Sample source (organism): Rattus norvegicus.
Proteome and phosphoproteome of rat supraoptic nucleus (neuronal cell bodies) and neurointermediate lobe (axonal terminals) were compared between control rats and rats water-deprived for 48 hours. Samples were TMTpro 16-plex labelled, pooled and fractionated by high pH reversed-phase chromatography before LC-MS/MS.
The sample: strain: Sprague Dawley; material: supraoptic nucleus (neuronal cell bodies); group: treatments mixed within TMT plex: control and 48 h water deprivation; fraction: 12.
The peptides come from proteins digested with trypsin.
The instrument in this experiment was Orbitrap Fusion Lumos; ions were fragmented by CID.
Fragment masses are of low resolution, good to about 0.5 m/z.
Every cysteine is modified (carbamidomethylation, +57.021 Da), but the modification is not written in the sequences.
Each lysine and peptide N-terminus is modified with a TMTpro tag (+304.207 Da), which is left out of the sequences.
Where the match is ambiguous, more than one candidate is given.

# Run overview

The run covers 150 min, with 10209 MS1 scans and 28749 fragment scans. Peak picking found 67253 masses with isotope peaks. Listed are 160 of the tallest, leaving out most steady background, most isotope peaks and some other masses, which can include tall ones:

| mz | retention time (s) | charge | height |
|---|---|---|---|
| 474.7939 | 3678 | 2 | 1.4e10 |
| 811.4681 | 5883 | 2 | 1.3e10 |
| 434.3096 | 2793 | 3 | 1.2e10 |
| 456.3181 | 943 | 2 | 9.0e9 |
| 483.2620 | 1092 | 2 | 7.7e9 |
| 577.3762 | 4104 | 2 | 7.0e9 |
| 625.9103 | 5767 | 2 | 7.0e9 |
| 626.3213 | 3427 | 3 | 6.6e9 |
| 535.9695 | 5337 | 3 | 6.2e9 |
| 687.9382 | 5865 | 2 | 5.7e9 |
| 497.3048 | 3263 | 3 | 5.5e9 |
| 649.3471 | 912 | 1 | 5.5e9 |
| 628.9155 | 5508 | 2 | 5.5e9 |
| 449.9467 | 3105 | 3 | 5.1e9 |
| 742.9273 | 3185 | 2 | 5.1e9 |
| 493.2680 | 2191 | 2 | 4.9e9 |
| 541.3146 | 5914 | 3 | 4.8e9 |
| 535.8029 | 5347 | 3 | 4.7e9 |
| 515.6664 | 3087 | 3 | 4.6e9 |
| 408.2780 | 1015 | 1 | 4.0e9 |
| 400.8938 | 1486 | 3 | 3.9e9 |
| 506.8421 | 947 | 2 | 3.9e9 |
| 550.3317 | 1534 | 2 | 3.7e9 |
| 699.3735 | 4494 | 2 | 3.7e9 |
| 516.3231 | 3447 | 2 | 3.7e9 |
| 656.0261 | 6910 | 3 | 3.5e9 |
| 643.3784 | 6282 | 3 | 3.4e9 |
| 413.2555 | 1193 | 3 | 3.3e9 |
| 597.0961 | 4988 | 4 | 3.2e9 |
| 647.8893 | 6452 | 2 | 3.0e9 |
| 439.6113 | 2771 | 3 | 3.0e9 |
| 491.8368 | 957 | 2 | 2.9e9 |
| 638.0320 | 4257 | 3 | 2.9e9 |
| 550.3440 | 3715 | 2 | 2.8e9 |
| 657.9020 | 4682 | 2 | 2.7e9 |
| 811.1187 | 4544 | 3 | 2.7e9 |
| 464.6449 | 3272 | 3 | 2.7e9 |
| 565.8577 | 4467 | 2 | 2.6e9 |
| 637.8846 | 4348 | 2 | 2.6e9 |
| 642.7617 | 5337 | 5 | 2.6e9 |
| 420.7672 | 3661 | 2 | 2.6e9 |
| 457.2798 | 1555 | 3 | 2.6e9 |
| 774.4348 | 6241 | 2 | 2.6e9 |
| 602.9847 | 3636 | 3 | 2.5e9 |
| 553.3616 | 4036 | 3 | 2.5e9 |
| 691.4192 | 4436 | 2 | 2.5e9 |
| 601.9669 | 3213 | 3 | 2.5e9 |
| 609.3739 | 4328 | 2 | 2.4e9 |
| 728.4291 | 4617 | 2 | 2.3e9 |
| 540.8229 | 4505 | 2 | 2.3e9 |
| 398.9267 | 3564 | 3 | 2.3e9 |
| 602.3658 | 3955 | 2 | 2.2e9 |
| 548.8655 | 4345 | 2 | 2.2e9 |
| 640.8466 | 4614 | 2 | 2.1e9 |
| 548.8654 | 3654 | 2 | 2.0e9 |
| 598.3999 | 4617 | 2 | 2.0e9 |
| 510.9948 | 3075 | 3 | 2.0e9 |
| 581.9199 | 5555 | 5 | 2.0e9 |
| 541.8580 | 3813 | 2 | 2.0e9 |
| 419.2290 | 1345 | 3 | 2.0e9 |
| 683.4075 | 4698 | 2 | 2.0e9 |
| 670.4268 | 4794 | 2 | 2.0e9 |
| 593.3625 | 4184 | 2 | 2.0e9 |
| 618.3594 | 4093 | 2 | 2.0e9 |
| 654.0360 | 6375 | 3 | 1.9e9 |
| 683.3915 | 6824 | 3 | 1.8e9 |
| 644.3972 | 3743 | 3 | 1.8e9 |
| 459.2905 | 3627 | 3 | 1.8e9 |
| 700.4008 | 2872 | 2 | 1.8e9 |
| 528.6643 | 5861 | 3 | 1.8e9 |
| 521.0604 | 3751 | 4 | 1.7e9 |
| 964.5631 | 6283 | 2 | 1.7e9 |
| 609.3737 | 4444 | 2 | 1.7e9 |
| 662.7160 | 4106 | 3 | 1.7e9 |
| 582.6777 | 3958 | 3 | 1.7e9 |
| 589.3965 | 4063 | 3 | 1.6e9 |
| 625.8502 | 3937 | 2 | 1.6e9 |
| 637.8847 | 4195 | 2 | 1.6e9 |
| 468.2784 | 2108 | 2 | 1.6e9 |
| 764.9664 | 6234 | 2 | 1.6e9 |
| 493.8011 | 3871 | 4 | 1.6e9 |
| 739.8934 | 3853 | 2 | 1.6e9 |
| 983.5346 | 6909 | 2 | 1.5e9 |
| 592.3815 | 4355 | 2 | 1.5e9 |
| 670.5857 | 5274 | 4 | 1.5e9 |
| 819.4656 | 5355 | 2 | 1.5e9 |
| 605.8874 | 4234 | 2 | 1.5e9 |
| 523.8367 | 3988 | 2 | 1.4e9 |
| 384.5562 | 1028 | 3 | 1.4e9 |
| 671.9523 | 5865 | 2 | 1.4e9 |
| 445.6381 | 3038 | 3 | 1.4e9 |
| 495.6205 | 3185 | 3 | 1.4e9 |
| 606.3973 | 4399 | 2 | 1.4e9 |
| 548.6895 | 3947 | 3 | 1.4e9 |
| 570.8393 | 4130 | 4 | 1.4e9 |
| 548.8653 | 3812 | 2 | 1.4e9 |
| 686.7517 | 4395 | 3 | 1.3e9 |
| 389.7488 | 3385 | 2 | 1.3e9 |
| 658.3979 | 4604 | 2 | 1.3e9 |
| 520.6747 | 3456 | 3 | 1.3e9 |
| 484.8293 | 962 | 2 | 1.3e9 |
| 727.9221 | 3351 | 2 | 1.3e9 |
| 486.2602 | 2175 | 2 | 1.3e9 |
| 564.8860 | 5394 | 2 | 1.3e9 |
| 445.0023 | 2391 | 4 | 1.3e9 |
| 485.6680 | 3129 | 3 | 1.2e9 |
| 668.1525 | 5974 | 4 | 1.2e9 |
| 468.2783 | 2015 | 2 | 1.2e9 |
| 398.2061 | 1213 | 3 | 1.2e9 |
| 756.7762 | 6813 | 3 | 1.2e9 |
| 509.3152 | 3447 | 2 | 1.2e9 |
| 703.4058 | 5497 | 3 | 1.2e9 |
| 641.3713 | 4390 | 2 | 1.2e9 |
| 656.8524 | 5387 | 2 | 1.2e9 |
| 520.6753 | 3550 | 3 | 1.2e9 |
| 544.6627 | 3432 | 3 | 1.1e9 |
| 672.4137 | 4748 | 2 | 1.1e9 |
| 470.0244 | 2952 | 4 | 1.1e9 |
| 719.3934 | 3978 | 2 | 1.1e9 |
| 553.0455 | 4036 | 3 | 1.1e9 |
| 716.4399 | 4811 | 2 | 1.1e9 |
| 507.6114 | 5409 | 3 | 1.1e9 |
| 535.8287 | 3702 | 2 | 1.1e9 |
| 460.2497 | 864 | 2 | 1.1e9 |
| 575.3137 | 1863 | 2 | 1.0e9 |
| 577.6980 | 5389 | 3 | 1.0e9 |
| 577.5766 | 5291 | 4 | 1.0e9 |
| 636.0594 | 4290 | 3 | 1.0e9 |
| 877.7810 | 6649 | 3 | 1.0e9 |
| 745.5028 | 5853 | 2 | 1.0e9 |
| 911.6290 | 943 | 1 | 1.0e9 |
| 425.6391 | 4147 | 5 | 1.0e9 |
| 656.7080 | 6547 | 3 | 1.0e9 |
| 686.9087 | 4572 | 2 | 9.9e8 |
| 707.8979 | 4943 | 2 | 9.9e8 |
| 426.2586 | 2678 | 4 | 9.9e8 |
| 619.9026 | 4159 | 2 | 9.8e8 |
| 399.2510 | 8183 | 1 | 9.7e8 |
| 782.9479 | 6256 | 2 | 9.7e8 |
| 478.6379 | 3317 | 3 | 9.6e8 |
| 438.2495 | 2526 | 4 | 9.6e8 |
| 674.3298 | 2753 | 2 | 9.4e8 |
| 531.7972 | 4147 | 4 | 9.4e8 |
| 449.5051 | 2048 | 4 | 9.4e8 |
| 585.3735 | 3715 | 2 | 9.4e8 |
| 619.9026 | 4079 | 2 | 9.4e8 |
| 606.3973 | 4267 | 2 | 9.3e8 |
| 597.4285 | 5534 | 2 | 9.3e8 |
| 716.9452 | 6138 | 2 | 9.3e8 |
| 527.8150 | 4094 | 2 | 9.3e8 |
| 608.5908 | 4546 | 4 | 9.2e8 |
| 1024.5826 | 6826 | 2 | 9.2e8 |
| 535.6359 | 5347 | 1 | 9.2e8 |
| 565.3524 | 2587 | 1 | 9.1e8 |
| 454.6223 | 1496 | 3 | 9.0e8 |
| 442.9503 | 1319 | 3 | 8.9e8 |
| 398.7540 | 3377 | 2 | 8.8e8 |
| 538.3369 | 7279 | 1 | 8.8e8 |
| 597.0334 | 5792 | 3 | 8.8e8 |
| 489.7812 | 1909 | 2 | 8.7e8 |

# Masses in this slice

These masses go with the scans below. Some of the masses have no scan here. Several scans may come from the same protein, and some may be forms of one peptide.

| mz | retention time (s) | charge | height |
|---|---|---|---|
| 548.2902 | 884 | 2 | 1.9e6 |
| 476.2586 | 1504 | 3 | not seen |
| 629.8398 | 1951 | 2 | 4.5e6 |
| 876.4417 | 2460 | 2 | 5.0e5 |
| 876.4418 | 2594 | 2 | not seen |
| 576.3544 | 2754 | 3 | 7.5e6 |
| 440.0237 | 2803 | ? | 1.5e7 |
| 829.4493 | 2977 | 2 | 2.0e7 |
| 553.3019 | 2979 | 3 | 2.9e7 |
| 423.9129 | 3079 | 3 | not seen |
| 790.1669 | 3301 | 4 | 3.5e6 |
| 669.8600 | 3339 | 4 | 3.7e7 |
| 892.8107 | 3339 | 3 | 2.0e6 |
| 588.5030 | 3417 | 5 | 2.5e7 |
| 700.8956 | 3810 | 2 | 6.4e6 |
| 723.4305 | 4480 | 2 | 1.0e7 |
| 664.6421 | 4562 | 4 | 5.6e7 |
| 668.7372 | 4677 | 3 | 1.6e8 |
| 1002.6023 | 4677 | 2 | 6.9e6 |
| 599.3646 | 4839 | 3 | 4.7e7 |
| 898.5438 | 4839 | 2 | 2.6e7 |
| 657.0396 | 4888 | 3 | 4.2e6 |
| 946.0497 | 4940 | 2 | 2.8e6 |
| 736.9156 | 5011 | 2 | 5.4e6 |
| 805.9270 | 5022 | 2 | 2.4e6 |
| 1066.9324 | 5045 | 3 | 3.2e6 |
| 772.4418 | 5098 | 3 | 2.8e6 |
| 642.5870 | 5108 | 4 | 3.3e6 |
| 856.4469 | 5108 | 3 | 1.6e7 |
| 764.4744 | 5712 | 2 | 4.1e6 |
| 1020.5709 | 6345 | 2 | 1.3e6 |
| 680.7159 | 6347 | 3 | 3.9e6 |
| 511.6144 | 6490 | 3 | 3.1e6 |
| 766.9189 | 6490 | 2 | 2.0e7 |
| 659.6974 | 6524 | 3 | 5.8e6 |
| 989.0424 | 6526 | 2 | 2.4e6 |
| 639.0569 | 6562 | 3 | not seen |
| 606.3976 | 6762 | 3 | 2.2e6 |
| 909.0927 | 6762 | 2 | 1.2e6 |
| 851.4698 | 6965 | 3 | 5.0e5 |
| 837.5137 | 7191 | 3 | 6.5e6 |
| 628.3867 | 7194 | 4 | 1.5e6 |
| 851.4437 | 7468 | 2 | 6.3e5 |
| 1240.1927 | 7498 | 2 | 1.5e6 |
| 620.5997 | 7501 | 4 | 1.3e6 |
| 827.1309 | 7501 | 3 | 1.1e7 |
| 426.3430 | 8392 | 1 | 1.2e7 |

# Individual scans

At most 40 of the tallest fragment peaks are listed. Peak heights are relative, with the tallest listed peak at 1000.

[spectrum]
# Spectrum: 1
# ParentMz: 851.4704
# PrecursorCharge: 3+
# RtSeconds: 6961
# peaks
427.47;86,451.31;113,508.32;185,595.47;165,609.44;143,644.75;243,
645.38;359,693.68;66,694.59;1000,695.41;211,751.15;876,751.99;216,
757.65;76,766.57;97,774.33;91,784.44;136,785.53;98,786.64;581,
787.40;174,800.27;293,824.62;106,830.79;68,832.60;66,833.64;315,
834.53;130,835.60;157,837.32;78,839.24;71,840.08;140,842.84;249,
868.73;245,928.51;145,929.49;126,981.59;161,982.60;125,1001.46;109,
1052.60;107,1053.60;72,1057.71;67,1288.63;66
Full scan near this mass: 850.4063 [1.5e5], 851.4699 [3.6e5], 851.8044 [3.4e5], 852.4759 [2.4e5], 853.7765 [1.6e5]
Peptide: SYLNDEYVVIAQPFTGK
Confidence in the match: 90%
From: Leucine-rich glioma-inactivated protein 1 (Lgi1, Q8K4Y5)
Identified fragments:
y1	451.31
y2	508.32
y3	609.44
y5²⁺	427.47
y6	981.59
y7	1052.60
b7²⁺	595.47
b8	1288.63
b8²⁺	644.75
b9²⁺	694.59
b10²⁺	751.15
b11²⁺	786.64
y5-H2O	835.60
y6 isotope	982.60
y7 isotope	1053.60

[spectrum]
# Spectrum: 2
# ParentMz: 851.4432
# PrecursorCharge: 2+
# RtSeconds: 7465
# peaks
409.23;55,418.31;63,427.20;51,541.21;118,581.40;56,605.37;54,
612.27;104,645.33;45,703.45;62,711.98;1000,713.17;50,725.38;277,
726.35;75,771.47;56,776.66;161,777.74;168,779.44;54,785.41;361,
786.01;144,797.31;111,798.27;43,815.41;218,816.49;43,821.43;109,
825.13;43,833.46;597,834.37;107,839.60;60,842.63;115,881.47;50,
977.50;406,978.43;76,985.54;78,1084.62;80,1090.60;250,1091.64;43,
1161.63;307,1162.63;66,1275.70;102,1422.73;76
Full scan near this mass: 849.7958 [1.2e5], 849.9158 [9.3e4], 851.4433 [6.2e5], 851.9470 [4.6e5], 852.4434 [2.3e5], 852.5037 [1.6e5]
Peptide: AGATSEGVLANFFN
Confidence in the match: 99%
From: Cytoplasmic dynein 1 light intermediate chain 1 (Dync1li1, Q9QXU8)
Identified fragments:
y3	427.20
y4	541.21
y5	612.27
y6	725.38
y8	881.47
b4	605.37
b6	821.43
b8	977.50
b9	1090.60
b10	1161.63
b11	1275.70
b12	1422.73
y3-H2O	409.23
precursor-H2O²⁺	842.63
y6 isotope	726.35
b8 isotope	978.43
b9 isotope	1091.64
b10 isotope	1162.63

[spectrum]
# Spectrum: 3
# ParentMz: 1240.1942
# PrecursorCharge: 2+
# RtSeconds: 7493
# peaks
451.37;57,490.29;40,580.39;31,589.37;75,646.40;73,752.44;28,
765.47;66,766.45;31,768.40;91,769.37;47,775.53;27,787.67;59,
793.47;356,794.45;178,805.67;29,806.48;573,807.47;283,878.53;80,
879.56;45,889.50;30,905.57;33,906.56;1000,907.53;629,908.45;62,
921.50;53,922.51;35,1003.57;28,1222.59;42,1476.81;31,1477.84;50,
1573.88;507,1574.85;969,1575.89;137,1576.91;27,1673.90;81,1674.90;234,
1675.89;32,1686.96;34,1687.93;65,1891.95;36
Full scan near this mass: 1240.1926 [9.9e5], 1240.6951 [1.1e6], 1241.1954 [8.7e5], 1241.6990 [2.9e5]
Peptide: ANVGFLPPFPTLDPEEK
Confidence in the match: 99%
From: Afamin (Afm, P36953)
Identified fragments:
y1	451.37
y2	580.39
y4	806.48
y5	921.50
y10	1476.81
y11	1573.88
y11²⁺	787.67
y12	1686.96
b2	490.29
b3	589.37
b4	646.40
b5	793.47
b6	906.56
b7	1003.57
b13	1673.90
b5-H2O	775.53
b6-NH3	889.50
a5	765.47
a6	878.53
b5 isotope	794.45
y4 isotope	807.47
b6 isotope	907.53
y5 isotope	922.51

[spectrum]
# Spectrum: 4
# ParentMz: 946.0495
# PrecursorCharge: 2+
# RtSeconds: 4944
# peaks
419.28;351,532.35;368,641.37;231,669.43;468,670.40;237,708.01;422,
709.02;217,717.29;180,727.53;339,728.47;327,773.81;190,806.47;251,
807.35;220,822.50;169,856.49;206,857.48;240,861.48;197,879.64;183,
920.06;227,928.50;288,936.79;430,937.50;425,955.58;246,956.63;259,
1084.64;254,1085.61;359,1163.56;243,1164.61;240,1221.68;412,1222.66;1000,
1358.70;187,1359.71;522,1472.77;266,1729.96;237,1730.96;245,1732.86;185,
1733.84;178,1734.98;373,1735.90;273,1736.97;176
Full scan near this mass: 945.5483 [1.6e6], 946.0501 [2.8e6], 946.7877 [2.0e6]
Peptide: NLHHEVELGVLLGR at M+1
Confidence in the match: 99%
From: Oxaloacetate tautomerase FAHD1, mitochondrial (Fahd1, Q6AYQ8)
Identified fragments:
y7	727.53
y8	856.49
y9	955.58
y10	1084.64
y11	1221.68
y12	1358.70
b1	419.28
b2	532.35
b3	669.43
b4	806.47
b7	1163.56
a3	641.37
precursor-H2O²⁺	936.79
precursor-NH3²⁺	937.50
b3 isotope	670.40

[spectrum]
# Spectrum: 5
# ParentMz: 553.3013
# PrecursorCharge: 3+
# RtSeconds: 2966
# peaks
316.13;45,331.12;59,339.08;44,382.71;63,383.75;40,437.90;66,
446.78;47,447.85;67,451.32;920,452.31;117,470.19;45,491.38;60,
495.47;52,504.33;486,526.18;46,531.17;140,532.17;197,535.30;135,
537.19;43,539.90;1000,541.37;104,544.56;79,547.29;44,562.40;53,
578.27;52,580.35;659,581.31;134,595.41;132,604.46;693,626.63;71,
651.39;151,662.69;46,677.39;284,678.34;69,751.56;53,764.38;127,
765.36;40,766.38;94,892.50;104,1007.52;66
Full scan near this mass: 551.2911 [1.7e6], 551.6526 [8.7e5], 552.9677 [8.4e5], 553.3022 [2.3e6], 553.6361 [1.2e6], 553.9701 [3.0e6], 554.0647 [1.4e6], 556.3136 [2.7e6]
Peptide: TGDVSQDAEK
Confidence in the match: 99%
From: Afamin (Afm, P36953)
Identified fragments:
y1	451.32
y2	580.35
y3	651.39
y4	766.38
y5²⁺	447.85
y6²⁺	491.38
b3	578.27
b4	677.39
b5	764.38
b5²⁺	382.71
b6	892.50
b6²⁺	446.78
b7	1007.52
b7²⁺	504.33
b8²⁺	539.90
b9²⁺	604.46
y2-H2O	562.40
b6-H2O²⁺	437.90
b9-H2O²⁺	595.41
y1 isotope	452.31
y2 isotope	581.31
b4 isotope	678.34
b5 isotope	765.36

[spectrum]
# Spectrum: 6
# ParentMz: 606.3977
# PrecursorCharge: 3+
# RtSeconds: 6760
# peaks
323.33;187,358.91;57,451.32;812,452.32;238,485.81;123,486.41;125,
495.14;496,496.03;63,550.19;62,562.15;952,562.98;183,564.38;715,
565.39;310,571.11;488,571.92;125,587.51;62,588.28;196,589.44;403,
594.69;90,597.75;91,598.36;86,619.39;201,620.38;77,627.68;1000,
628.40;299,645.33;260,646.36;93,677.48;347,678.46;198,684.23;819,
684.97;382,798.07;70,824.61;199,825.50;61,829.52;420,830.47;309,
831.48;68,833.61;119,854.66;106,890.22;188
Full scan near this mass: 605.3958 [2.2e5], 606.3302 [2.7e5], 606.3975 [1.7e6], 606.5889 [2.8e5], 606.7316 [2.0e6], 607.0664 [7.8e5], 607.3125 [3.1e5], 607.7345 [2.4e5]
Peptide: NSIPIPTIIIK
Confidence in the match: 99%
From: SH3 and multiple ankyrin repeat domains protein 1 (Shank1, Q9WV48)
Identified fragments:
y1	451.32
y2	564.38
y3	677.48
y6²⁺	495.14
b3	619.39
b4²⁺	358.91
b5	829.52
b8²⁺	571.11
b9²⁺	627.68
b10²⁺	684.23
y6-H2O²⁺	485.81
y1 isotope	452.32
y2 isotope	565.39
b3 isotope	620.38
y3 isotope	678.46

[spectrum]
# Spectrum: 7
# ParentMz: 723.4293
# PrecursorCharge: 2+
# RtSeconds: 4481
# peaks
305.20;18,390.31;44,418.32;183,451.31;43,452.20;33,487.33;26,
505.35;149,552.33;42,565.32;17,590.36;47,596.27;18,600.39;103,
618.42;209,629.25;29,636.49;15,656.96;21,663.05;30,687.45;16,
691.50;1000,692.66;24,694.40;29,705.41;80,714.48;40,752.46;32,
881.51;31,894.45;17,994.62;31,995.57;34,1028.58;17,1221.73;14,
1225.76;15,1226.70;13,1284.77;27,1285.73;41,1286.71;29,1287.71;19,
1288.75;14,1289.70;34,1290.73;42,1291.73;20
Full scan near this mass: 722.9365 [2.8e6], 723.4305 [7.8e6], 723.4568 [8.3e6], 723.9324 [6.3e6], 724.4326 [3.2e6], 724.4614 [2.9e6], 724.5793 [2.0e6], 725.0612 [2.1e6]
Peptide: M[+15.9949]IESLTK
Confidence in the match: 75%
From: RuvB-like helicase (Ruvbl2, A0A8I6AAZ0), if the peptide is right
Identified fragments:
y1	451.31
y2	552.33
y4	752.46
y5	881.51
y6	994.62
b1	452.20
b2	565.32
b3	694.40
b5	894.45
b6	995.57
precursor-H2O²⁺	714.48

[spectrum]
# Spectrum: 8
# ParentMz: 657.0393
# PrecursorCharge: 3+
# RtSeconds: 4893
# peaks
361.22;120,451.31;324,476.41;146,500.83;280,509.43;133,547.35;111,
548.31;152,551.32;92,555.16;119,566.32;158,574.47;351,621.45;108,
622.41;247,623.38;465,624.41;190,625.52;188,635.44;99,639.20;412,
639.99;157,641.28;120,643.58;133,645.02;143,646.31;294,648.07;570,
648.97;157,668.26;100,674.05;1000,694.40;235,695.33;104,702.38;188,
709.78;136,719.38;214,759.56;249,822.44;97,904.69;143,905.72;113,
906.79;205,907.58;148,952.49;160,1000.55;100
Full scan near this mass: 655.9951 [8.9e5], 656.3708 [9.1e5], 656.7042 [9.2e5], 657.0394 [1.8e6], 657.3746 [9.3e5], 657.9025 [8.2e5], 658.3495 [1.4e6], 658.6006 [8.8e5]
Peptide: SQQAPLAFQAGDK
Confidence in the match: 99%
From: Chondroitin sulfate proteoglycan 4 (Cspg4, Q00657)
Identified fragments:
y1	451.31
y2	566.32
y3	623.38
y4	694.40
y5	822.44
b4	719.38
b7	1000.55
b7²⁺	500.83
b8²⁺	574.47
b10²⁺	674.05
y2-H2O	548.31
y6-NH3	952.49
y6-H2O²⁺	476.41
b11²⁺ or b4-NH3	702.38
y3 isotope	624.41
y4 isotope	695.33

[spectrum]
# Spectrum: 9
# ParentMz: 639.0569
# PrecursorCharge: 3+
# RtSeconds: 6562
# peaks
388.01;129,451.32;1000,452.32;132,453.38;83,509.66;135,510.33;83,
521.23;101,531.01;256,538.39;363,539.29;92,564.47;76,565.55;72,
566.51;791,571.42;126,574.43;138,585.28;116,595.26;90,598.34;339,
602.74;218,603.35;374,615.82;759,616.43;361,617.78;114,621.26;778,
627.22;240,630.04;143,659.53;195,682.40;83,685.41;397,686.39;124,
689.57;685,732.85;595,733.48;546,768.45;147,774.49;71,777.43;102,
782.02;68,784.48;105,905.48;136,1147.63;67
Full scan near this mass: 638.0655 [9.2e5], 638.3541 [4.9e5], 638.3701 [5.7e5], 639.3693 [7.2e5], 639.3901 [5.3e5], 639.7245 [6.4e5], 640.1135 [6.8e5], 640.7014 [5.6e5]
Peptide: TLNSINIAVFSK
Confidence in the match: 90%
From: Afamin (Afm, P36953)
Identified fragments:
y1	451.32
y2	538.39
y3	685.41
y4	784.48
y8²⁺	598.34
b7²⁺	531.01
b8²⁺	566.51
b9²⁺	615.82
b10²⁺	689.57
b11²⁺	732.85
y1 isotope	452.32
y2 isotope	539.29
y3 isotope	686.39

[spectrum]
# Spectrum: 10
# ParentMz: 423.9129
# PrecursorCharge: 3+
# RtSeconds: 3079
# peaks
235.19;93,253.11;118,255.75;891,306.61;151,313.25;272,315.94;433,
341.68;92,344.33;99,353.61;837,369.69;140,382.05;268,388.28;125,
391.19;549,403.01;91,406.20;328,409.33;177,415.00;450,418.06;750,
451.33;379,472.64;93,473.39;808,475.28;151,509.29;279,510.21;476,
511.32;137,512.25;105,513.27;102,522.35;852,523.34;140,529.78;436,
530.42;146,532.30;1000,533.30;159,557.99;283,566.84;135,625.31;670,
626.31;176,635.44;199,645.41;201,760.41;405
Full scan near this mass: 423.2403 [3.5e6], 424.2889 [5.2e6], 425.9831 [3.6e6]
Peptide: LGGLDTRPH
Confidence in the match: 99%
From: Vacuolar protein sorting-associated protein 52 homolog (Vps52, O55166)
Identified fragments:
y2	253.11
y3	409.33
y4	510.21
y4²⁺	255.75
y5	625.31
y5²⁺	313.25
y6²⁺	369.69
b2	475.28
b3	532.30
b4	645.41
b5	760.41
b7²⁺	509.29
b8²⁺	557.99
y3-H2O	391.19
precursor-H2O³⁺	418.06
y4 isotope	511.32
b3 isotope	533.30
y5 isotope	626.31

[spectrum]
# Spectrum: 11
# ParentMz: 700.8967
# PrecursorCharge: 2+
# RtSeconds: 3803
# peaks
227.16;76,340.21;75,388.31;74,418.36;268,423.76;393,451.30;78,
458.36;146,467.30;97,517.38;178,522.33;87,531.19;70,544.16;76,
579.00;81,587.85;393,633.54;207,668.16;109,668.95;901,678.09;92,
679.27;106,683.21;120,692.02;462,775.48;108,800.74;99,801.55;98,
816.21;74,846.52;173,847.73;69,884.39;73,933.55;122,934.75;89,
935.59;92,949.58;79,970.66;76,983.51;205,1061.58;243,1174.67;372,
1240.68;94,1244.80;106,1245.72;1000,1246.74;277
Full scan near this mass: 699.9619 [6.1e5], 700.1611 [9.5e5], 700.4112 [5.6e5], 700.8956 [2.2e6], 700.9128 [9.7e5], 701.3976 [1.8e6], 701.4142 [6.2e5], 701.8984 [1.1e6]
Peptide: IVGSNASQLAH
Confidence in the match: 99%
From: Glycerol-3-phosphate dehydrogenase [NAD(+)], cytoplasmic (Gpd1, O35077)
Identified fragments:
y2	227.16
y3	340.21
y9	884.39
y10	983.51
b1	418.36
b2	517.38
b5	775.48
b6	846.52
b7	933.55
b8	1061.58
b9	1174.67
b10	1245.72
y4-NH3	451.30
a4	633.54
precursor-H2O²⁺	692.02
b7 isotope	934.75
b10 isotope	1246.74

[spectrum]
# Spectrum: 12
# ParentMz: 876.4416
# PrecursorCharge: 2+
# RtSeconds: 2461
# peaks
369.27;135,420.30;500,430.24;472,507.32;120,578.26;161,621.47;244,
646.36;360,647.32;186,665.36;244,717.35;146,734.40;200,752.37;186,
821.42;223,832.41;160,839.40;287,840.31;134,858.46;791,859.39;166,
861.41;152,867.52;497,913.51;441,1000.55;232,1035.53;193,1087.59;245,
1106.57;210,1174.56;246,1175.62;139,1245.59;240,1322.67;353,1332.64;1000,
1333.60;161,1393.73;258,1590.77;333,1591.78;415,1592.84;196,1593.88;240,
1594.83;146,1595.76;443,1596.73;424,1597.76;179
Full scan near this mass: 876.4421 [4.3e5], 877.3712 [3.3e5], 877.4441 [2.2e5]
Peptide: N[+0.9840]SASSSPVASEAPSR
Confidence in the match: 99%
From: Ubiquitin carboxyl-terminal hydrolase (Mindy2, A0ABK0M6W4)
Identified fragments:
y4	430.24
y6	646.36
y7	717.35
y9	913.51
y10	1000.55
y11	1087.59
y12	1174.56
y13	1245.59
y14	1332.64
b1	420.30
b2	507.32
b3	578.26
b4	665.36
b5	752.37
b6	839.40
b8	1035.53
b9	1106.57
b11	1322.67
b12	1393.73
b5-H2O	734.40
b6-H2O	821.42
precursor-H2O²⁺	867.52
b6 isotope	840.31
y14 isotope	1333.60

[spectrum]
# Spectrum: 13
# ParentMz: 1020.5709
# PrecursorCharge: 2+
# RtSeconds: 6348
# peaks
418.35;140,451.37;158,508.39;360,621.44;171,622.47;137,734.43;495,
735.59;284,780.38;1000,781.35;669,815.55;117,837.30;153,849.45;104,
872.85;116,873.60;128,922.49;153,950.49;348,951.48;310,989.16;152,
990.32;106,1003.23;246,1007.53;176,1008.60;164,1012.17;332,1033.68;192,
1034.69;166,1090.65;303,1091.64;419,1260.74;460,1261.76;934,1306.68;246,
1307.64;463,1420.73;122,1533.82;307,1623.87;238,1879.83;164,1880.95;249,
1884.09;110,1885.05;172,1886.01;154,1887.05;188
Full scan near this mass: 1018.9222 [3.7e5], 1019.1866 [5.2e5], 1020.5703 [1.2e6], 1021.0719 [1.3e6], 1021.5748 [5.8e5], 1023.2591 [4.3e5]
Peptide: LSCDGLGPSDLLGK
Confidence in the match: 99%
From: cGMP-dependent 3',5'-cyclic phosphodiesterase (Pde2a, Q01062)
Identified fragments:
y1	451.37
y2	508.39
y3	621.44
y4	734.43
y5	849.45
y7	1033.68
y8	1090.65
y10	1260.74
b1	418.35
b4	780.38
b5	837.30
b6	950.49
b7	1007.53
b10	1306.68
a6	922.49
y4 isotope	735.59

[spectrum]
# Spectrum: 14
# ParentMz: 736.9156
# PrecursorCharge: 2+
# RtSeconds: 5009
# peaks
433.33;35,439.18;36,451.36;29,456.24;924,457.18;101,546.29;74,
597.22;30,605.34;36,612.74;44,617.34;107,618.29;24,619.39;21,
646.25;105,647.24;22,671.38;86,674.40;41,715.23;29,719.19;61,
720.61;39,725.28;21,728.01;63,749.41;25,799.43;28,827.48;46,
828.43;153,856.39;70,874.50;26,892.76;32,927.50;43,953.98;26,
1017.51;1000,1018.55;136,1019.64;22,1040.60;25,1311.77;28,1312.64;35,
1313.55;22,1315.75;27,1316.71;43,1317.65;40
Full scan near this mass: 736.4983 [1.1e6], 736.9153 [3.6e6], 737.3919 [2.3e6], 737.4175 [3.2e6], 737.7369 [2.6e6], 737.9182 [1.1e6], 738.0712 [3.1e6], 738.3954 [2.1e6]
Peptide: GALAGPMDPALR
Confidence in the match: 90%
From: Histone deacetylase (Hdac5, A0A8I6G4R8)
Identified fragments:
y4	456.24
y7	799.43
y8	856.39
y9	927.50
y10	1040.60
b2	433.33
b3	546.29
b4	617.34
b5	674.40
b8	1017.51
y4-NH3	439.18
a5	646.25
a7	874.50
precursor-H2O²⁺	728.01
y4 isotope	457.18
b4 isotope	618.29
b8 isotope	1018.55

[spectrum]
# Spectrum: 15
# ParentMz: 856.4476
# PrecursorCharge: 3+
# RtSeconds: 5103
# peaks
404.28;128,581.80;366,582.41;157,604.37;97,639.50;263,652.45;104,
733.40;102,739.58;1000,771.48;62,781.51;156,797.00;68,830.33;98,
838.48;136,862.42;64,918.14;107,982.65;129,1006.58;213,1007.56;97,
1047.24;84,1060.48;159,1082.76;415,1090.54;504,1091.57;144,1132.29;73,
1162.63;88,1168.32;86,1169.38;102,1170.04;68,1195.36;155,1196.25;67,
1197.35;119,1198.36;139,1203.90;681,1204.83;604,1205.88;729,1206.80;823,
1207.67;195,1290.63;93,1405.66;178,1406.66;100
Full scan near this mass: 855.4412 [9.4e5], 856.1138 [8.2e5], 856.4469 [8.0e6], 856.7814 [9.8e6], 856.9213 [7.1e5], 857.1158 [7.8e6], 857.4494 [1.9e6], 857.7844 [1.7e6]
Peptide: VAEEELDAEDRPAWNSK
Confidence in the match: 99%
From: Sodium-dependent neutral amino acid transporter SLC6A17 (Slc6a17, P31662)
Identified fragments:
y3	652.45
y4	838.48
y6	1006.58
y7	1162.63
y8²⁺	639.50
y10²⁺	739.58
y11²⁺	797.00
y13²⁺	918.14
y14²⁺	982.65
y15²⁺	1047.24
y16²⁺	1082.76
b1	404.28
b3	604.37
b4	733.40
b5	862.42
b7	1090.54
b9	1290.63
b10	1405.66
b11²⁺	781.51
b12²⁺	830.33
y6 isotope	1007.56
b7 isotope	1091.57

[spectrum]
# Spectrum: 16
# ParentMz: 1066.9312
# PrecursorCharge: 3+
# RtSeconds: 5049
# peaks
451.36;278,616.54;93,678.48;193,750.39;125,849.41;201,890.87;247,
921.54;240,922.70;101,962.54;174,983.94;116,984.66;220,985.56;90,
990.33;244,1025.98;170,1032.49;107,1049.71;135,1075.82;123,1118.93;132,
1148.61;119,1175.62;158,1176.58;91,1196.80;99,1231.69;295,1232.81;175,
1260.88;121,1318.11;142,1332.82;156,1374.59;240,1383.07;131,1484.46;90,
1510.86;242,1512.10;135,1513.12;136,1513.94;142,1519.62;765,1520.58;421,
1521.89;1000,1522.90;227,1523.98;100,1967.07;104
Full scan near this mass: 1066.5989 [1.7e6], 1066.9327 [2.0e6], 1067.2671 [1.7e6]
Peptide: ETSQVILRPGPSPNPTAVQNENLK at M+1
Confidence in the match: 50%
Also possible: ETSQVILRPGPSPN[+0.9840]PTAVQNENLK (15%)
Either deamidation, or the instrument picked a heavier isotope.
From: Kinase D-interacting substrate of 220 kDa (Kidins220, Q9EQG6), if the peptide is right
Identified fragments under the best match:
y1	451.36
y3	678.48
y5	921.54
y6	1049.71
y7	1148.61
y16	1967.07
y16²⁺	983.94
y18²⁺	1118.93
y19²⁺	1175.62
y23²⁺	1383.07
b4	750.39
b5	849.41
b6	962.54
b8	1231.69
b8²⁺	616.54
b14²⁺	890.87
b16²⁺	990.33
b17²⁺	1025.98
b21²⁺	1260.88
b22²⁺	1318.11
b23²⁺	1374.59
y6-NH3	1032.49
y5 isotope	922.70
b8 isotope	1232.81

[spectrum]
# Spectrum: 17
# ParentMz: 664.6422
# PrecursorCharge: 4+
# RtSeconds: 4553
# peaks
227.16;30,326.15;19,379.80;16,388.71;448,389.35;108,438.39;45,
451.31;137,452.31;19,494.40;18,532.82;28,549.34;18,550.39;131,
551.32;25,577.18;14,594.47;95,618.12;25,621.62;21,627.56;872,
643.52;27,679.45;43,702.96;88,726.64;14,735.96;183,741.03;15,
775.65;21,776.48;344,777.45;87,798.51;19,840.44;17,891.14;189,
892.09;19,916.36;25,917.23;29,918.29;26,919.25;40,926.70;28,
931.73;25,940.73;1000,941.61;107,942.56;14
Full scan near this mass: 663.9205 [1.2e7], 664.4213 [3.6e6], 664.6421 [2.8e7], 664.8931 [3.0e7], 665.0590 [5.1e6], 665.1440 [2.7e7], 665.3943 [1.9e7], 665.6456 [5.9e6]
Peptide: RPLRPQVITDDGQVPEVK
Confidence in the match: 90%
From: RCG37450, isoform CRA_a (rCG_37450, A6KHF3)
Identified fragments:
y1	451.31
y2	550.39
y3	679.45
y4	776.48
y4²⁺	388.71
y5²⁺	438.39
b11³⁺	532.82
b13²⁺	891.14
b13³⁺	594.47
b14²⁺	940.73
b14³⁺	627.56
b16³⁺	702.96
b17³⁺	735.96
b14-H2O²⁺	931.73
a3	643.52
y1 isotope	452.31
y2 isotope	551.32
y4 isotope	777.45

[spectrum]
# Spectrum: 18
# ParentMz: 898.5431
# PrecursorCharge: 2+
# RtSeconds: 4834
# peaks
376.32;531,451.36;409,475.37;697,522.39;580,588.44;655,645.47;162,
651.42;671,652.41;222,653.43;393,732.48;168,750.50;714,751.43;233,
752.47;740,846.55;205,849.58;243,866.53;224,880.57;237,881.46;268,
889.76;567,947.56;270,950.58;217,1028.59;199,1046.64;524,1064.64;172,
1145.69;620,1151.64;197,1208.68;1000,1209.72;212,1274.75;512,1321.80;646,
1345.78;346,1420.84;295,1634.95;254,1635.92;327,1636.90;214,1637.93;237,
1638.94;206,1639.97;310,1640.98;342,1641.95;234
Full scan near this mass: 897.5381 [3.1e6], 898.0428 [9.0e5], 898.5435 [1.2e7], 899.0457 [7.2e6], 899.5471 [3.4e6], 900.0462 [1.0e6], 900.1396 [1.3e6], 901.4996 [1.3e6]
Peptide: AVIGSNTVVEAK
Confidence in the match: 99%
From: Septin-5 (Septin5, Q9JJM9)
Identified fragments:
y1	451.36
y2	522.39
y3	651.42
y4	750.50
y5	849.58
y6	950.58
y7	1064.64
y8	1151.64
y9	1208.68
y10	1321.80
y11	1420.84
b1	376.32
b2	475.37
b3	588.44
b4	645.47
b5	732.48
b6	846.55
b7	947.56
b8	1046.64
b9	1145.69
b10	1274.75
b11	1345.78
b8-H2O	1028.59
precursor-H2O²⁺	889.76
y3 isotope	652.41
y4 isotope	751.43
y9 isotope	1209.72

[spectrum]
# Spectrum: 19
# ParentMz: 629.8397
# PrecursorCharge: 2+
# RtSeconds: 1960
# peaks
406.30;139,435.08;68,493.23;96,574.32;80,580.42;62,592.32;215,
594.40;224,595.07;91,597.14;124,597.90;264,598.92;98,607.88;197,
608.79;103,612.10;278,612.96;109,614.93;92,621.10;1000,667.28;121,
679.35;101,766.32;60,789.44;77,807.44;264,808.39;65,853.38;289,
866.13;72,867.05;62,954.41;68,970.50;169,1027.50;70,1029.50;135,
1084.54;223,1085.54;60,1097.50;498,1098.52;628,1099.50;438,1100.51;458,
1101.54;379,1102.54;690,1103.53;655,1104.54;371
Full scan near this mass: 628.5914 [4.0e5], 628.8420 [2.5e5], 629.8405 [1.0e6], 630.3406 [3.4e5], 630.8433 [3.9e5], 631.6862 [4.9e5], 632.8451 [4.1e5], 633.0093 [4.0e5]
Peptide: TSVSQYNR
Confidence in the match: 99%
From: Dedicator of cytokinesis 11 (Dock11, A0A0G2JV16)
Identified fragments:
y4	580.42
y5	667.28
y6	766.32
y7	853.38
b1	406.30
b2	493.23
b3	592.32
b4	679.35
b5	807.44
b6	970.50
b7	1084.54
y3-NH3	435.08
b3-H2O	574.32
b5-H2O	789.44
precursor-H2O²⁺	621.10
b5 isotope	808.39
b7 isotope	1085.54

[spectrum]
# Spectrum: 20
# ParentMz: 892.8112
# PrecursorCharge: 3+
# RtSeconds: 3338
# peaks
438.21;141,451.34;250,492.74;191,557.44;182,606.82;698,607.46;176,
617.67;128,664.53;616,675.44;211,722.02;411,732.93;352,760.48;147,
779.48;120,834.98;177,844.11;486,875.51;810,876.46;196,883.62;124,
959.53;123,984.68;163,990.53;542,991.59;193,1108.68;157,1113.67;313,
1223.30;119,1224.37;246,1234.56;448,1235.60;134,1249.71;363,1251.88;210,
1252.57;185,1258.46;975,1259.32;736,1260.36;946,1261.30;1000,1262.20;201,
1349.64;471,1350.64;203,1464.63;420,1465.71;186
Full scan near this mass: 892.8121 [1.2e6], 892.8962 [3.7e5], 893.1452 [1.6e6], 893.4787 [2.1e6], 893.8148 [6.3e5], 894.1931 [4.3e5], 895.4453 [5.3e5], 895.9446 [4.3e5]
Peptide: RVAEDDEDDDVETKK
Confidence in the match: 99%
From: Prothymosin alpha (Ptma, P06302)
Identified fragments:
y1	451.34
y2	883.62
y3	984.68
y5²⁺	606.82
y6²⁺	664.53
y7²⁺	722.02
y8²⁺	779.48
y9²⁺	844.11
y14²⁺	1108.68
b4	760.48
b5	875.51
b5²⁺	438.21
b6	990.53
b8	1234.56
b8²⁺	617.67
b9	1349.64
b9²⁺	675.44
b10	1464.63
b10²⁺	732.93
y9-H2O²⁺	834.98
y4 or b14²⁺	1113.67
b5 isotope	876.46
b6 isotope	991.59
b8 isotope	1235.60
b9 isotope	1350.64
b10 isotope	1465.71

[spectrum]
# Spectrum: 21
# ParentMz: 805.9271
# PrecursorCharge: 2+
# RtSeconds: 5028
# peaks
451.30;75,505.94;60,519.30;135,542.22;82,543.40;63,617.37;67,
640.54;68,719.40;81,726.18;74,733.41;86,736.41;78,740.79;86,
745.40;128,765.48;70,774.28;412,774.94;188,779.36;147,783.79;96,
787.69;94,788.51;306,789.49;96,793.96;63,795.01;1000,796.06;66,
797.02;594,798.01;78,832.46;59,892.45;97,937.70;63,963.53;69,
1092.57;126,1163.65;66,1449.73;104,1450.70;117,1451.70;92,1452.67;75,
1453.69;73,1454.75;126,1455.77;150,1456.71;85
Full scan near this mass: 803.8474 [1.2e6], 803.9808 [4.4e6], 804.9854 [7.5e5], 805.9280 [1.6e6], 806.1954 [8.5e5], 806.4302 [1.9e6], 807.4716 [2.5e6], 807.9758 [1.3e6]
Peptide: no reliable match

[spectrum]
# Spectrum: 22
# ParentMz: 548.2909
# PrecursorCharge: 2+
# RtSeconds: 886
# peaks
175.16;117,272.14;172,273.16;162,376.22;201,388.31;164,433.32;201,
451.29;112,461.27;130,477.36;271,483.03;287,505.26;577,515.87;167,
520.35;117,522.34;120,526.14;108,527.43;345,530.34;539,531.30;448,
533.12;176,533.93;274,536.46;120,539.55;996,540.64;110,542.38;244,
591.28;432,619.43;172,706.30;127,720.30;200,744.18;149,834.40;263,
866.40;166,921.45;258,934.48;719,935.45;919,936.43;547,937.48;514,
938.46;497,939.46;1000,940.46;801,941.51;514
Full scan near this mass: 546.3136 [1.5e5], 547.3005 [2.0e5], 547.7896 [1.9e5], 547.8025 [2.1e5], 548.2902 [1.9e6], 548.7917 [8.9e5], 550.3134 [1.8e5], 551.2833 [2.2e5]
Peptide: AENSQSR
Confidence in the match: 99%
From: Asparaginyl-tRNA synthetase (Nars2, A0A8I6A5J1)
Identified fragments:
y1	175.16
y5	591.28
y6	720.30
b1	376.22
b2	505.26
b3	619.43
b4	706.30
b5	834.40
b6	921.45
a2 or y4	477.36
precursor-H2O²⁺	539.55

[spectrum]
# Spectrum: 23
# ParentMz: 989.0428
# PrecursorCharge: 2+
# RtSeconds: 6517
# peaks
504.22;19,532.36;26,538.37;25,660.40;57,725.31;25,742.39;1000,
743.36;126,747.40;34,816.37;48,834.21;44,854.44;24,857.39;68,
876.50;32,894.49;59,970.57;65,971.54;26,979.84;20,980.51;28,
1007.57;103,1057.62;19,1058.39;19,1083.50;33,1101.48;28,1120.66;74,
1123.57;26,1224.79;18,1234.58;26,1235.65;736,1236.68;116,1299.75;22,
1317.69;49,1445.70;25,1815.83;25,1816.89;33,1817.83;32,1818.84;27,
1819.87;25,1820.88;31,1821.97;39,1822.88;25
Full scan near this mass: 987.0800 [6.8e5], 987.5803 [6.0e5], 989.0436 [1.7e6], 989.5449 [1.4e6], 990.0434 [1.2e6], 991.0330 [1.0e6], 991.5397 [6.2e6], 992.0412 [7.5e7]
Peptide: GGLQSFLLDPAQAEAR
Confidence in the match: 90%
From: Isoform L of Band 4.1-like protein 1 (Epb41l1, Q9WTP0-2) (or a close relative)
Identified fragments:
y7	742.39
y8	857.39
y9	970.57
y10	1083.50
y12	1317.69
y13	1445.70
b3	532.36
b4	660.40
b5	747.40
b6	894.49
b7	1007.57
b8	1120.66
b9	1235.65
y7-NH3	725.31
y12-H2O	1299.75
b6-H2O	876.50
y7 isotope	743.36
y9 isotope	971.54
b9 isotope	1236.68

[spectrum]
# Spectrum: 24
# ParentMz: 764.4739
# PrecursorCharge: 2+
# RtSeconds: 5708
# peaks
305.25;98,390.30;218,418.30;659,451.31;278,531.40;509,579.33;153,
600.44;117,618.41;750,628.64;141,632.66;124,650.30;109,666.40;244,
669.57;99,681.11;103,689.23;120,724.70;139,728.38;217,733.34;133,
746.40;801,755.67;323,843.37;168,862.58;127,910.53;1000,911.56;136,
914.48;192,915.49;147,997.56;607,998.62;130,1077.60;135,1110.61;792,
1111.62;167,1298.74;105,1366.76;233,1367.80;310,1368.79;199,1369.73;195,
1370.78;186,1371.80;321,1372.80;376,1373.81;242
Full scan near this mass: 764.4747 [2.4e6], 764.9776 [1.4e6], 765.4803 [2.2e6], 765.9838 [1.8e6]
Peptide: ILSPFSQK
Confidence in the match: 99%
From: DmX-like protein 1 (Dmxl1, A0A8I5ZU67)
Identified fragments:
y1	451.31
y2	579.33
y3	666.40
y5	910.53
y6	997.56
y7	1110.61
b1	418.30
b2	531.40
b3	618.41
b5	862.58
b7	1077.60
b3-H2O	600.44
a1	390.30
precursor-H2O²⁺	755.67
y5 isotope	911.56
y6 isotope	998.62
y7 isotope	1111.62

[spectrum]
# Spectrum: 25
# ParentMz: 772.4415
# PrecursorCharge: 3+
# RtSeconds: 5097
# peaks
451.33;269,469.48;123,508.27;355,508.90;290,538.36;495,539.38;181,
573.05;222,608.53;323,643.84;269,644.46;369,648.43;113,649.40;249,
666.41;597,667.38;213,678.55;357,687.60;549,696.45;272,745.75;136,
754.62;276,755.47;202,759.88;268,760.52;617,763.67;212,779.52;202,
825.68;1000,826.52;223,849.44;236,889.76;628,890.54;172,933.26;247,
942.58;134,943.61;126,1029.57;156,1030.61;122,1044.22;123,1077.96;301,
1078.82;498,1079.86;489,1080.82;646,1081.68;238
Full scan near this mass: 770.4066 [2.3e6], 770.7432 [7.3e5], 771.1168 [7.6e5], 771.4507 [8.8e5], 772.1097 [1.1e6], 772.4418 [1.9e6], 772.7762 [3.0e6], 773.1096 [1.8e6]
Peptide: KYDEAASYIQSK
Confidence in the match: 99%
From: Guanine nucleotide-binding protein G(i) subunit alpha-2 (Gnai2, P04897)
Identified fragments:
y1	451.33
y2	538.36
y3	666.41
y4	779.52
y5	942.58
y6	1029.57
b3²⁺	508.27
b4²⁺	573.05
b5²⁺	608.53
b6²⁺	643.84
b7²⁺	687.60
b9²⁺	825.68
b10²⁺	889.76
b11²⁺	933.26
y3-H2O	648.43
y3-NH3	649.40
b7-H2O²⁺	678.55
b8-H2O²⁺	759.88
y2 isotope	539.38
y3 isotope	667.38
y6 isotope	1030.61

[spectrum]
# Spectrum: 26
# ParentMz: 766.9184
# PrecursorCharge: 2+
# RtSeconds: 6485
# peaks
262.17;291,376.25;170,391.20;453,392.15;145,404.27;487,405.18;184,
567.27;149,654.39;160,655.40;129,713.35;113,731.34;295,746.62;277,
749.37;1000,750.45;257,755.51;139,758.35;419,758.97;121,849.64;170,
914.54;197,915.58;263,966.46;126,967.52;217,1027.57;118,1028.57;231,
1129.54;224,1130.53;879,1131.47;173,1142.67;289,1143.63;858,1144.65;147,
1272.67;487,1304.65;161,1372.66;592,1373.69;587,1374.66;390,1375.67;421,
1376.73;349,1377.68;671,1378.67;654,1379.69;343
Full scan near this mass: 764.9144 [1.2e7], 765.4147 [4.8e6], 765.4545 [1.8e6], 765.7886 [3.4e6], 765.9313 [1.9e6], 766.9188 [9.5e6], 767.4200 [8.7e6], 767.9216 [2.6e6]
Peptide: VYSLFLDESR
Confidence in the match: 99%
From: RuvB-like helicase (Ruvbl2, A0A8I6AAZ0)
Identified fragments:
y2	262.17
y3	391.20
y8	966.46
y9	1129.54
b1	404.27
b2	567.27
b3	654.39
b5	914.54
b6	1027.57
b7	1142.67
a1	376.25
b4-H2O or y6-NH3	749.37
precursor-H2O²⁺	758.35
y3 isotope	392.15
b1 isotope	405.18

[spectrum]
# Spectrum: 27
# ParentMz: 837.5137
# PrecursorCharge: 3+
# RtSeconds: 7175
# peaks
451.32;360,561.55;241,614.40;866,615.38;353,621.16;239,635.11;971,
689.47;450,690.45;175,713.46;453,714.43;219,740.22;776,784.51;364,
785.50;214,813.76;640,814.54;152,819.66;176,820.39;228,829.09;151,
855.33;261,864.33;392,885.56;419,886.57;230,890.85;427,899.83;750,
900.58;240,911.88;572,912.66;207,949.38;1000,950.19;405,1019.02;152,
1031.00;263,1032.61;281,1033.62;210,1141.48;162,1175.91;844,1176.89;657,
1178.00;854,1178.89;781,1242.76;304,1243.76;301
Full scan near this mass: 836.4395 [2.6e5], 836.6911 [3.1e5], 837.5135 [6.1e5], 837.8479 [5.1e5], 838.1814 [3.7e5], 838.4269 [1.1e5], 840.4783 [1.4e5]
Peptide: GLVDKFPLFTAVYK
Confidence in the match: 99%
From: Glycerol-3-phosphate dehydrogenase [NAD(+)], cytoplasmic (Gpd1, O35077)
Identified fragments:
y1	451.32
y2	614.40
y3	713.46
y4	784.51
y5	885.56
y6	1032.61
y8	1242.76
y10²⁺	911.88
y12²⁺	1019.02
b4	689.47
b5²⁺	561.55
b6²⁺	635.11
b8²⁺	740.22
b9²⁺	813.76
b10²⁺	864.33
b11²⁺	899.83
b12²⁺	949.38
b13²⁺	1031.00
y2 isotope	615.38
b4 isotope	690.45
y3 isotope	714.43
y4 isotope	785.50
y5 isotope	886.57
y6 isotope	1033.62

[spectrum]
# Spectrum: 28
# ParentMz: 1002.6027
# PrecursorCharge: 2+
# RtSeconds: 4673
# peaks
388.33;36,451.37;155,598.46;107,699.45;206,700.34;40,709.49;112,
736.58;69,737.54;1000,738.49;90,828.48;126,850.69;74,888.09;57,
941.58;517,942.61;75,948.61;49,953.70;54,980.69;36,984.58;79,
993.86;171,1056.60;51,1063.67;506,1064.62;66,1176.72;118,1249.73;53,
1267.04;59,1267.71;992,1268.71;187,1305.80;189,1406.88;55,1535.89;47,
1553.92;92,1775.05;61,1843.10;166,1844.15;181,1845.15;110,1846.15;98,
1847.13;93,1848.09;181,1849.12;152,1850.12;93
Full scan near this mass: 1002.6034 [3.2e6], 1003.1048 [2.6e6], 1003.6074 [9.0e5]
Peptide: KPNDIETFK
Confidence in the match: 99%
From: Leucine-rich glioma-inactivated protein 1 (Lgi1, Q8K4Y5)
Identified fragments:
y1	451.37
y2	598.46
y3	699.45
y4	828.48
y5	941.58
y6	1056.60
y8	1267.71
b1	737.54
b3	948.61
b4	1063.67
b5	1176.72
b6	1305.80
b7	1406.88
b8	1553.92
y8-H2O	1249.73
b8-H2O	1535.89
a1	709.49
precursor-H2O²⁺	993.86
y3 isotope	700.34
b1 isotope	738.49
y5 isotope	942.61
b4 isotope	1064.62
y8 isotope	1268.71

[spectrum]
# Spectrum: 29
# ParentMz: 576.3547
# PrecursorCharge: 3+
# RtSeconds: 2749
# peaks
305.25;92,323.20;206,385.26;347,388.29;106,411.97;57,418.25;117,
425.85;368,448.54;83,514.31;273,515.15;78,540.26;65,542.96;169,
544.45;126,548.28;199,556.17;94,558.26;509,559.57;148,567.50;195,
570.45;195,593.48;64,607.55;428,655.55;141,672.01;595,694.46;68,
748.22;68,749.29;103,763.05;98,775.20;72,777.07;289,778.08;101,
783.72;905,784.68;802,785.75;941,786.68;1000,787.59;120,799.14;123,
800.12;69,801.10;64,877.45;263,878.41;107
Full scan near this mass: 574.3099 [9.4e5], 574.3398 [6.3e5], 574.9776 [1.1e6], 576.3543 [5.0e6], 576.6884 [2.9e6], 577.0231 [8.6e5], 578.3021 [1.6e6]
Peptide: LKPHEEPLR
Confidence in the match: 99%
From: Tyrosine-protein phosphatase non-receptor type 9 (Ptpn9, Q641Z2)
Identified fragments:
y3	385.26
y4	514.31
y7	877.45
y8²⁺	655.55
b1	418.25
b2²⁺	425.85
b4²⁺	542.96
b5²⁺	607.55
b6²⁺	672.01
b6³⁺	448.54
b8²⁺	777.07
precursor-H2O³⁺	570.45
y4 isotope	515.15
y7 isotope	878.41

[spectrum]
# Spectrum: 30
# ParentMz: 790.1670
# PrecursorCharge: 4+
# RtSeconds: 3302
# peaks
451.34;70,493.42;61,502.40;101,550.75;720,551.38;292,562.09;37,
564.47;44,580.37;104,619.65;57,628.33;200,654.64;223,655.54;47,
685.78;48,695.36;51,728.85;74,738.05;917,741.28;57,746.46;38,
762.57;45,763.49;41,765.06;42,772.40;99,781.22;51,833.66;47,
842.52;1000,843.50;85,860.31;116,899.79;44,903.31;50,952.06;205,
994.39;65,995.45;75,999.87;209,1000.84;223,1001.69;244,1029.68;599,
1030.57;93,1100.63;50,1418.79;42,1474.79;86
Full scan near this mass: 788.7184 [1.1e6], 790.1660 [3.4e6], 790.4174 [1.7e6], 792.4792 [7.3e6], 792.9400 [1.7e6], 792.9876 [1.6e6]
Peptide: RPEAVQN[+0.9840]TSADPSEDQKDEK
Confidence in the match: 95%
From: cGMP-dependent 3',5'-cyclic phosphodiesterase (Pde2a, Q01062)
Identified fragments:
y1	451.34
y2	580.37
y3	695.36
y4²⁺	564.47
y5²⁺	628.33
y9²⁺	842.52
y13²⁺	1029.68
b6²⁺	493.42
b7	1100.63
b7²⁺	550.75
b11	1474.79
b11²⁺	738.05
b15²⁺	952.06
b18³⁺	860.31
b19³⁺	903.31
b11-H2O²⁺	728.85

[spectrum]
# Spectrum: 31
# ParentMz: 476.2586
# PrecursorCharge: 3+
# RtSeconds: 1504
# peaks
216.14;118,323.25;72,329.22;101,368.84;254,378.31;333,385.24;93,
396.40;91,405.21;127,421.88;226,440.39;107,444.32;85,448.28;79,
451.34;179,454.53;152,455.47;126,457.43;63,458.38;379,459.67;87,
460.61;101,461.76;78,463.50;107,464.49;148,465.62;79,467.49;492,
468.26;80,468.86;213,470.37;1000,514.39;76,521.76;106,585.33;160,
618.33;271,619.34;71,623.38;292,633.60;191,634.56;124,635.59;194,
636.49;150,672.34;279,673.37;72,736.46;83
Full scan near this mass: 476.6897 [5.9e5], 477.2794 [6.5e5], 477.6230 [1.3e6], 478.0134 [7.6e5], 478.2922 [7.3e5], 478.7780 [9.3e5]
Peptide: SPEHSAEPIR
Confidence in the match: 95%
From: Kinase D-interacting substrate of 220 kDa (Kidins220, Q9EQG6)
Identified fragments:
y3	385.24
y4	514.39
y5	585.33
y6	672.34
y7²⁺	405.21
b3	618.33
b4²⁺	378.31
b5²⁺	421.88
b6²⁺	457.43
b7²⁺	521.76
b6-H2O²⁺	448.28
b3 isotope	619.34
y6 isotope	673.37

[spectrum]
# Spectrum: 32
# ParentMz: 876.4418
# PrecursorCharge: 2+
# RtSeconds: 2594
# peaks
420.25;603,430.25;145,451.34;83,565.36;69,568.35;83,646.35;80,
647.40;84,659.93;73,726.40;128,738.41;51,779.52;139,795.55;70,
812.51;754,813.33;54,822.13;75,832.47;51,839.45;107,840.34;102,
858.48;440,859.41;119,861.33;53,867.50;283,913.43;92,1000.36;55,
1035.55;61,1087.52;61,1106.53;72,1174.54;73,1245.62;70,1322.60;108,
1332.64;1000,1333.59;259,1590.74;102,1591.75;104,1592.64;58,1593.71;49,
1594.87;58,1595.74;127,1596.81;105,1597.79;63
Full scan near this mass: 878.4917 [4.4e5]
Same precursor as scan 12, but 2 min later. Recurring here: scan 12's y4, y6, y9, y10, y11, y12, y13 and y14.
Peptide: N[+0.9840]SASSSPVASEAPSR
Confidence in the match: 98%
From: Ubiquitin carboxyl-terminal hydrolase (Mindy2, A0ABK0M6W4)
Identified fragments:
y4	430.25
y6	646.35
y9	913.43
y10	1000.36
y11	1087.52
y12	1174.54
y13	1245.62
y14	1332.64
b1	420.25
b6	839.45
b8	1035.55
b9	1106.53
b11	1322.60
b4-H2O	647.40
precursor-H2O²⁺	867.50
y14 isotope	1333.59

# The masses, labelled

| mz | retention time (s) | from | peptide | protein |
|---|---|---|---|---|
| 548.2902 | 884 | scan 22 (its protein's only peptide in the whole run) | AENSQSR | Nars2 (rests on one peptide) |
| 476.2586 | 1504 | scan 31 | SPEHSAEPIR | Kidins220 |
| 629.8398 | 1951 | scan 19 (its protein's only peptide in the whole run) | TSVSQYNR | Dock11 (rests on one peptide) |
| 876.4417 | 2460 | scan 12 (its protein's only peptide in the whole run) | N[+0.9840]SASSSPVASEAPSR | Mindy2 (rests on one peptide) |
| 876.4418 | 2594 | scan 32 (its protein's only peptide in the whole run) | N[+0.9840]SASSSPVASEAPSR | Mindy2 (rests on one peptide) |
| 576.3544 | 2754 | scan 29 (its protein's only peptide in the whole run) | LKPHEEPLR | Ptpn9 (rests on one peptide) |
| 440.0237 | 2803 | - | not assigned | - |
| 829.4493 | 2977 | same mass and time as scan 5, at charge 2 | TGDVSQDAEK | Afm |
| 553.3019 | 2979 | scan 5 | TGDVSQDAEK | Afm |
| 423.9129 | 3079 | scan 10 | LGGLDTRPH | Vps52 |
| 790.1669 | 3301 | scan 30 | RPEAVQN[+0.9840]TSADPSEDQKDEK | Pde2a |
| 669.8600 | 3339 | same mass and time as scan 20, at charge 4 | RVAEDDEDDDVETKK | Ptma |
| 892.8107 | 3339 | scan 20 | RVAEDDEDDDVETKK | Ptma |
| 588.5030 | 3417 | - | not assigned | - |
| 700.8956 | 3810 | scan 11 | IVGSNASQLAH | Gpd1 |
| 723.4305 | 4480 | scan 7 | M[+15.9949]IESLTK (uncertain) | Ruvbl2, if the peptide is right |
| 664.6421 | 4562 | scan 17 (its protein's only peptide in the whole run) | RPLRPQVITDDGQVPEVK | RCG37450, isoform CRA_a (A6KHF3) (rests on one peptide) |
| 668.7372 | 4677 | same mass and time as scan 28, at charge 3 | KPNDIETFK | Lgi1 |
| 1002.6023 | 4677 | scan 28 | KPNDIETFK | Lgi1 |
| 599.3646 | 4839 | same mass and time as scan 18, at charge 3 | AVIGSNTVVEAK | Septin5 |
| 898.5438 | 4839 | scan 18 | AVIGSNTVVEAK | Septin5 |
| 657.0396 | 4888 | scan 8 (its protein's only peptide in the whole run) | SQQAPLAFQAGDK | Cspg4 (rests on one peptide) |
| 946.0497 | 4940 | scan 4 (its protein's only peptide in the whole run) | NLHHEVELGVLLGR at M+1 | Fahd1 (rests on one peptide) |
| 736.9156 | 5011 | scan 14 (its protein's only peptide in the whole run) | GALAGPMDPALR | Hdac5 (rests on one peptide) |
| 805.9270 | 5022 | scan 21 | not assigned | - |
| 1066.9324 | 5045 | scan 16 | ETSQVILRPGPSPNPTAVQNENLK at M+1 (uncertain) | Kidins220, if the peptide is right |
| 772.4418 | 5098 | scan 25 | KYDEAASYIQSK | Gnai2 |
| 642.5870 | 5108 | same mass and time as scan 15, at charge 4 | VAEEELDAEDRPAWNSK | Slc6a17 |
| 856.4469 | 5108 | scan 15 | VAEEELDAEDRPAWNSK | Slc6a17 |
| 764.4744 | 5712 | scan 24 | ILSPFSQK | Dmxl1 |
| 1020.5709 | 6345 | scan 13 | LSCDGLGPSDLLGK | Pde2a |
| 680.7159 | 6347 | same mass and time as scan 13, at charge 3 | LSCDGLGPSDLLGK | Pde2a |
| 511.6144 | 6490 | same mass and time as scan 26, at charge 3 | VYSLFLDESR | Ruvbl2 |
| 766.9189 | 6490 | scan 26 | VYSLFLDESR | Ruvbl2 |
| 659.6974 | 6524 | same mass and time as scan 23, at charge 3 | GGLQSFLLDPAQAEAR | Epb41l1 (or a close relative) |
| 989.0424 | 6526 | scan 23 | GGLQSFLLDPAQAEAR | Epb41l1 (or a close relative) |
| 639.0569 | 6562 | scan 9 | TLNSINIAVFSK | Afm |
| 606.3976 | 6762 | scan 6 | NSIPIPTIIIK | Shank1 |
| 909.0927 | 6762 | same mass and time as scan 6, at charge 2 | NSIPIPTIIIK | Shank1 |
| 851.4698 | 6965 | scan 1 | SYLNDEYVVIAQPFTGK | Lgi1 |
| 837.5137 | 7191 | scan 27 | GLVDKFPLFTAVYK | Gpd1 |
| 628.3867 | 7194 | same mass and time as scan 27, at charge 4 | GLVDKFPLFTAVYK | Gpd1 |
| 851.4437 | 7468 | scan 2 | AGATSEGVLANFFN | Dync1li1 |
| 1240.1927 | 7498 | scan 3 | ANVGFLPPFPTLDPEEK | Afm |
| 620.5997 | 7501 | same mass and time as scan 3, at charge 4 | ANVGFLPPFPTLDPEEK | Afm |
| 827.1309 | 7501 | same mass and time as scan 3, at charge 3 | ANVGFLPPFPTLDPEEK | Afm |
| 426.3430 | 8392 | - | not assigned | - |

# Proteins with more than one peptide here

- Scans 1 and 28: 2 peptides of Leucine-rich glioma-inactivated protein 1 (Lgi1, Q8K4Y5). These scans cover residues 243-259 and 331-339 of its 557 residues.
- Scans 3, 5 and 9: 3 peptides of Afamin (Afm, P36953). These scans cover residues 131-147, 234-245 and 597-606 of its 608 residues.
- Scans 11 and 27: 2 peptides of Glycerol-3-phosphate dehydrogenase [NAD(+)], cytoplasmic (Gpd1, O35077). These scans cover residues 21-31 and 314-327 of its 349 residues.
- Scans 13 and 30: 2 peptides of cGMP-dependent 3',5'-cyclic phosphodiesterase (Pde2a, Q01062). These scans cover residues 108-121 and 189-208 of its 928 residues.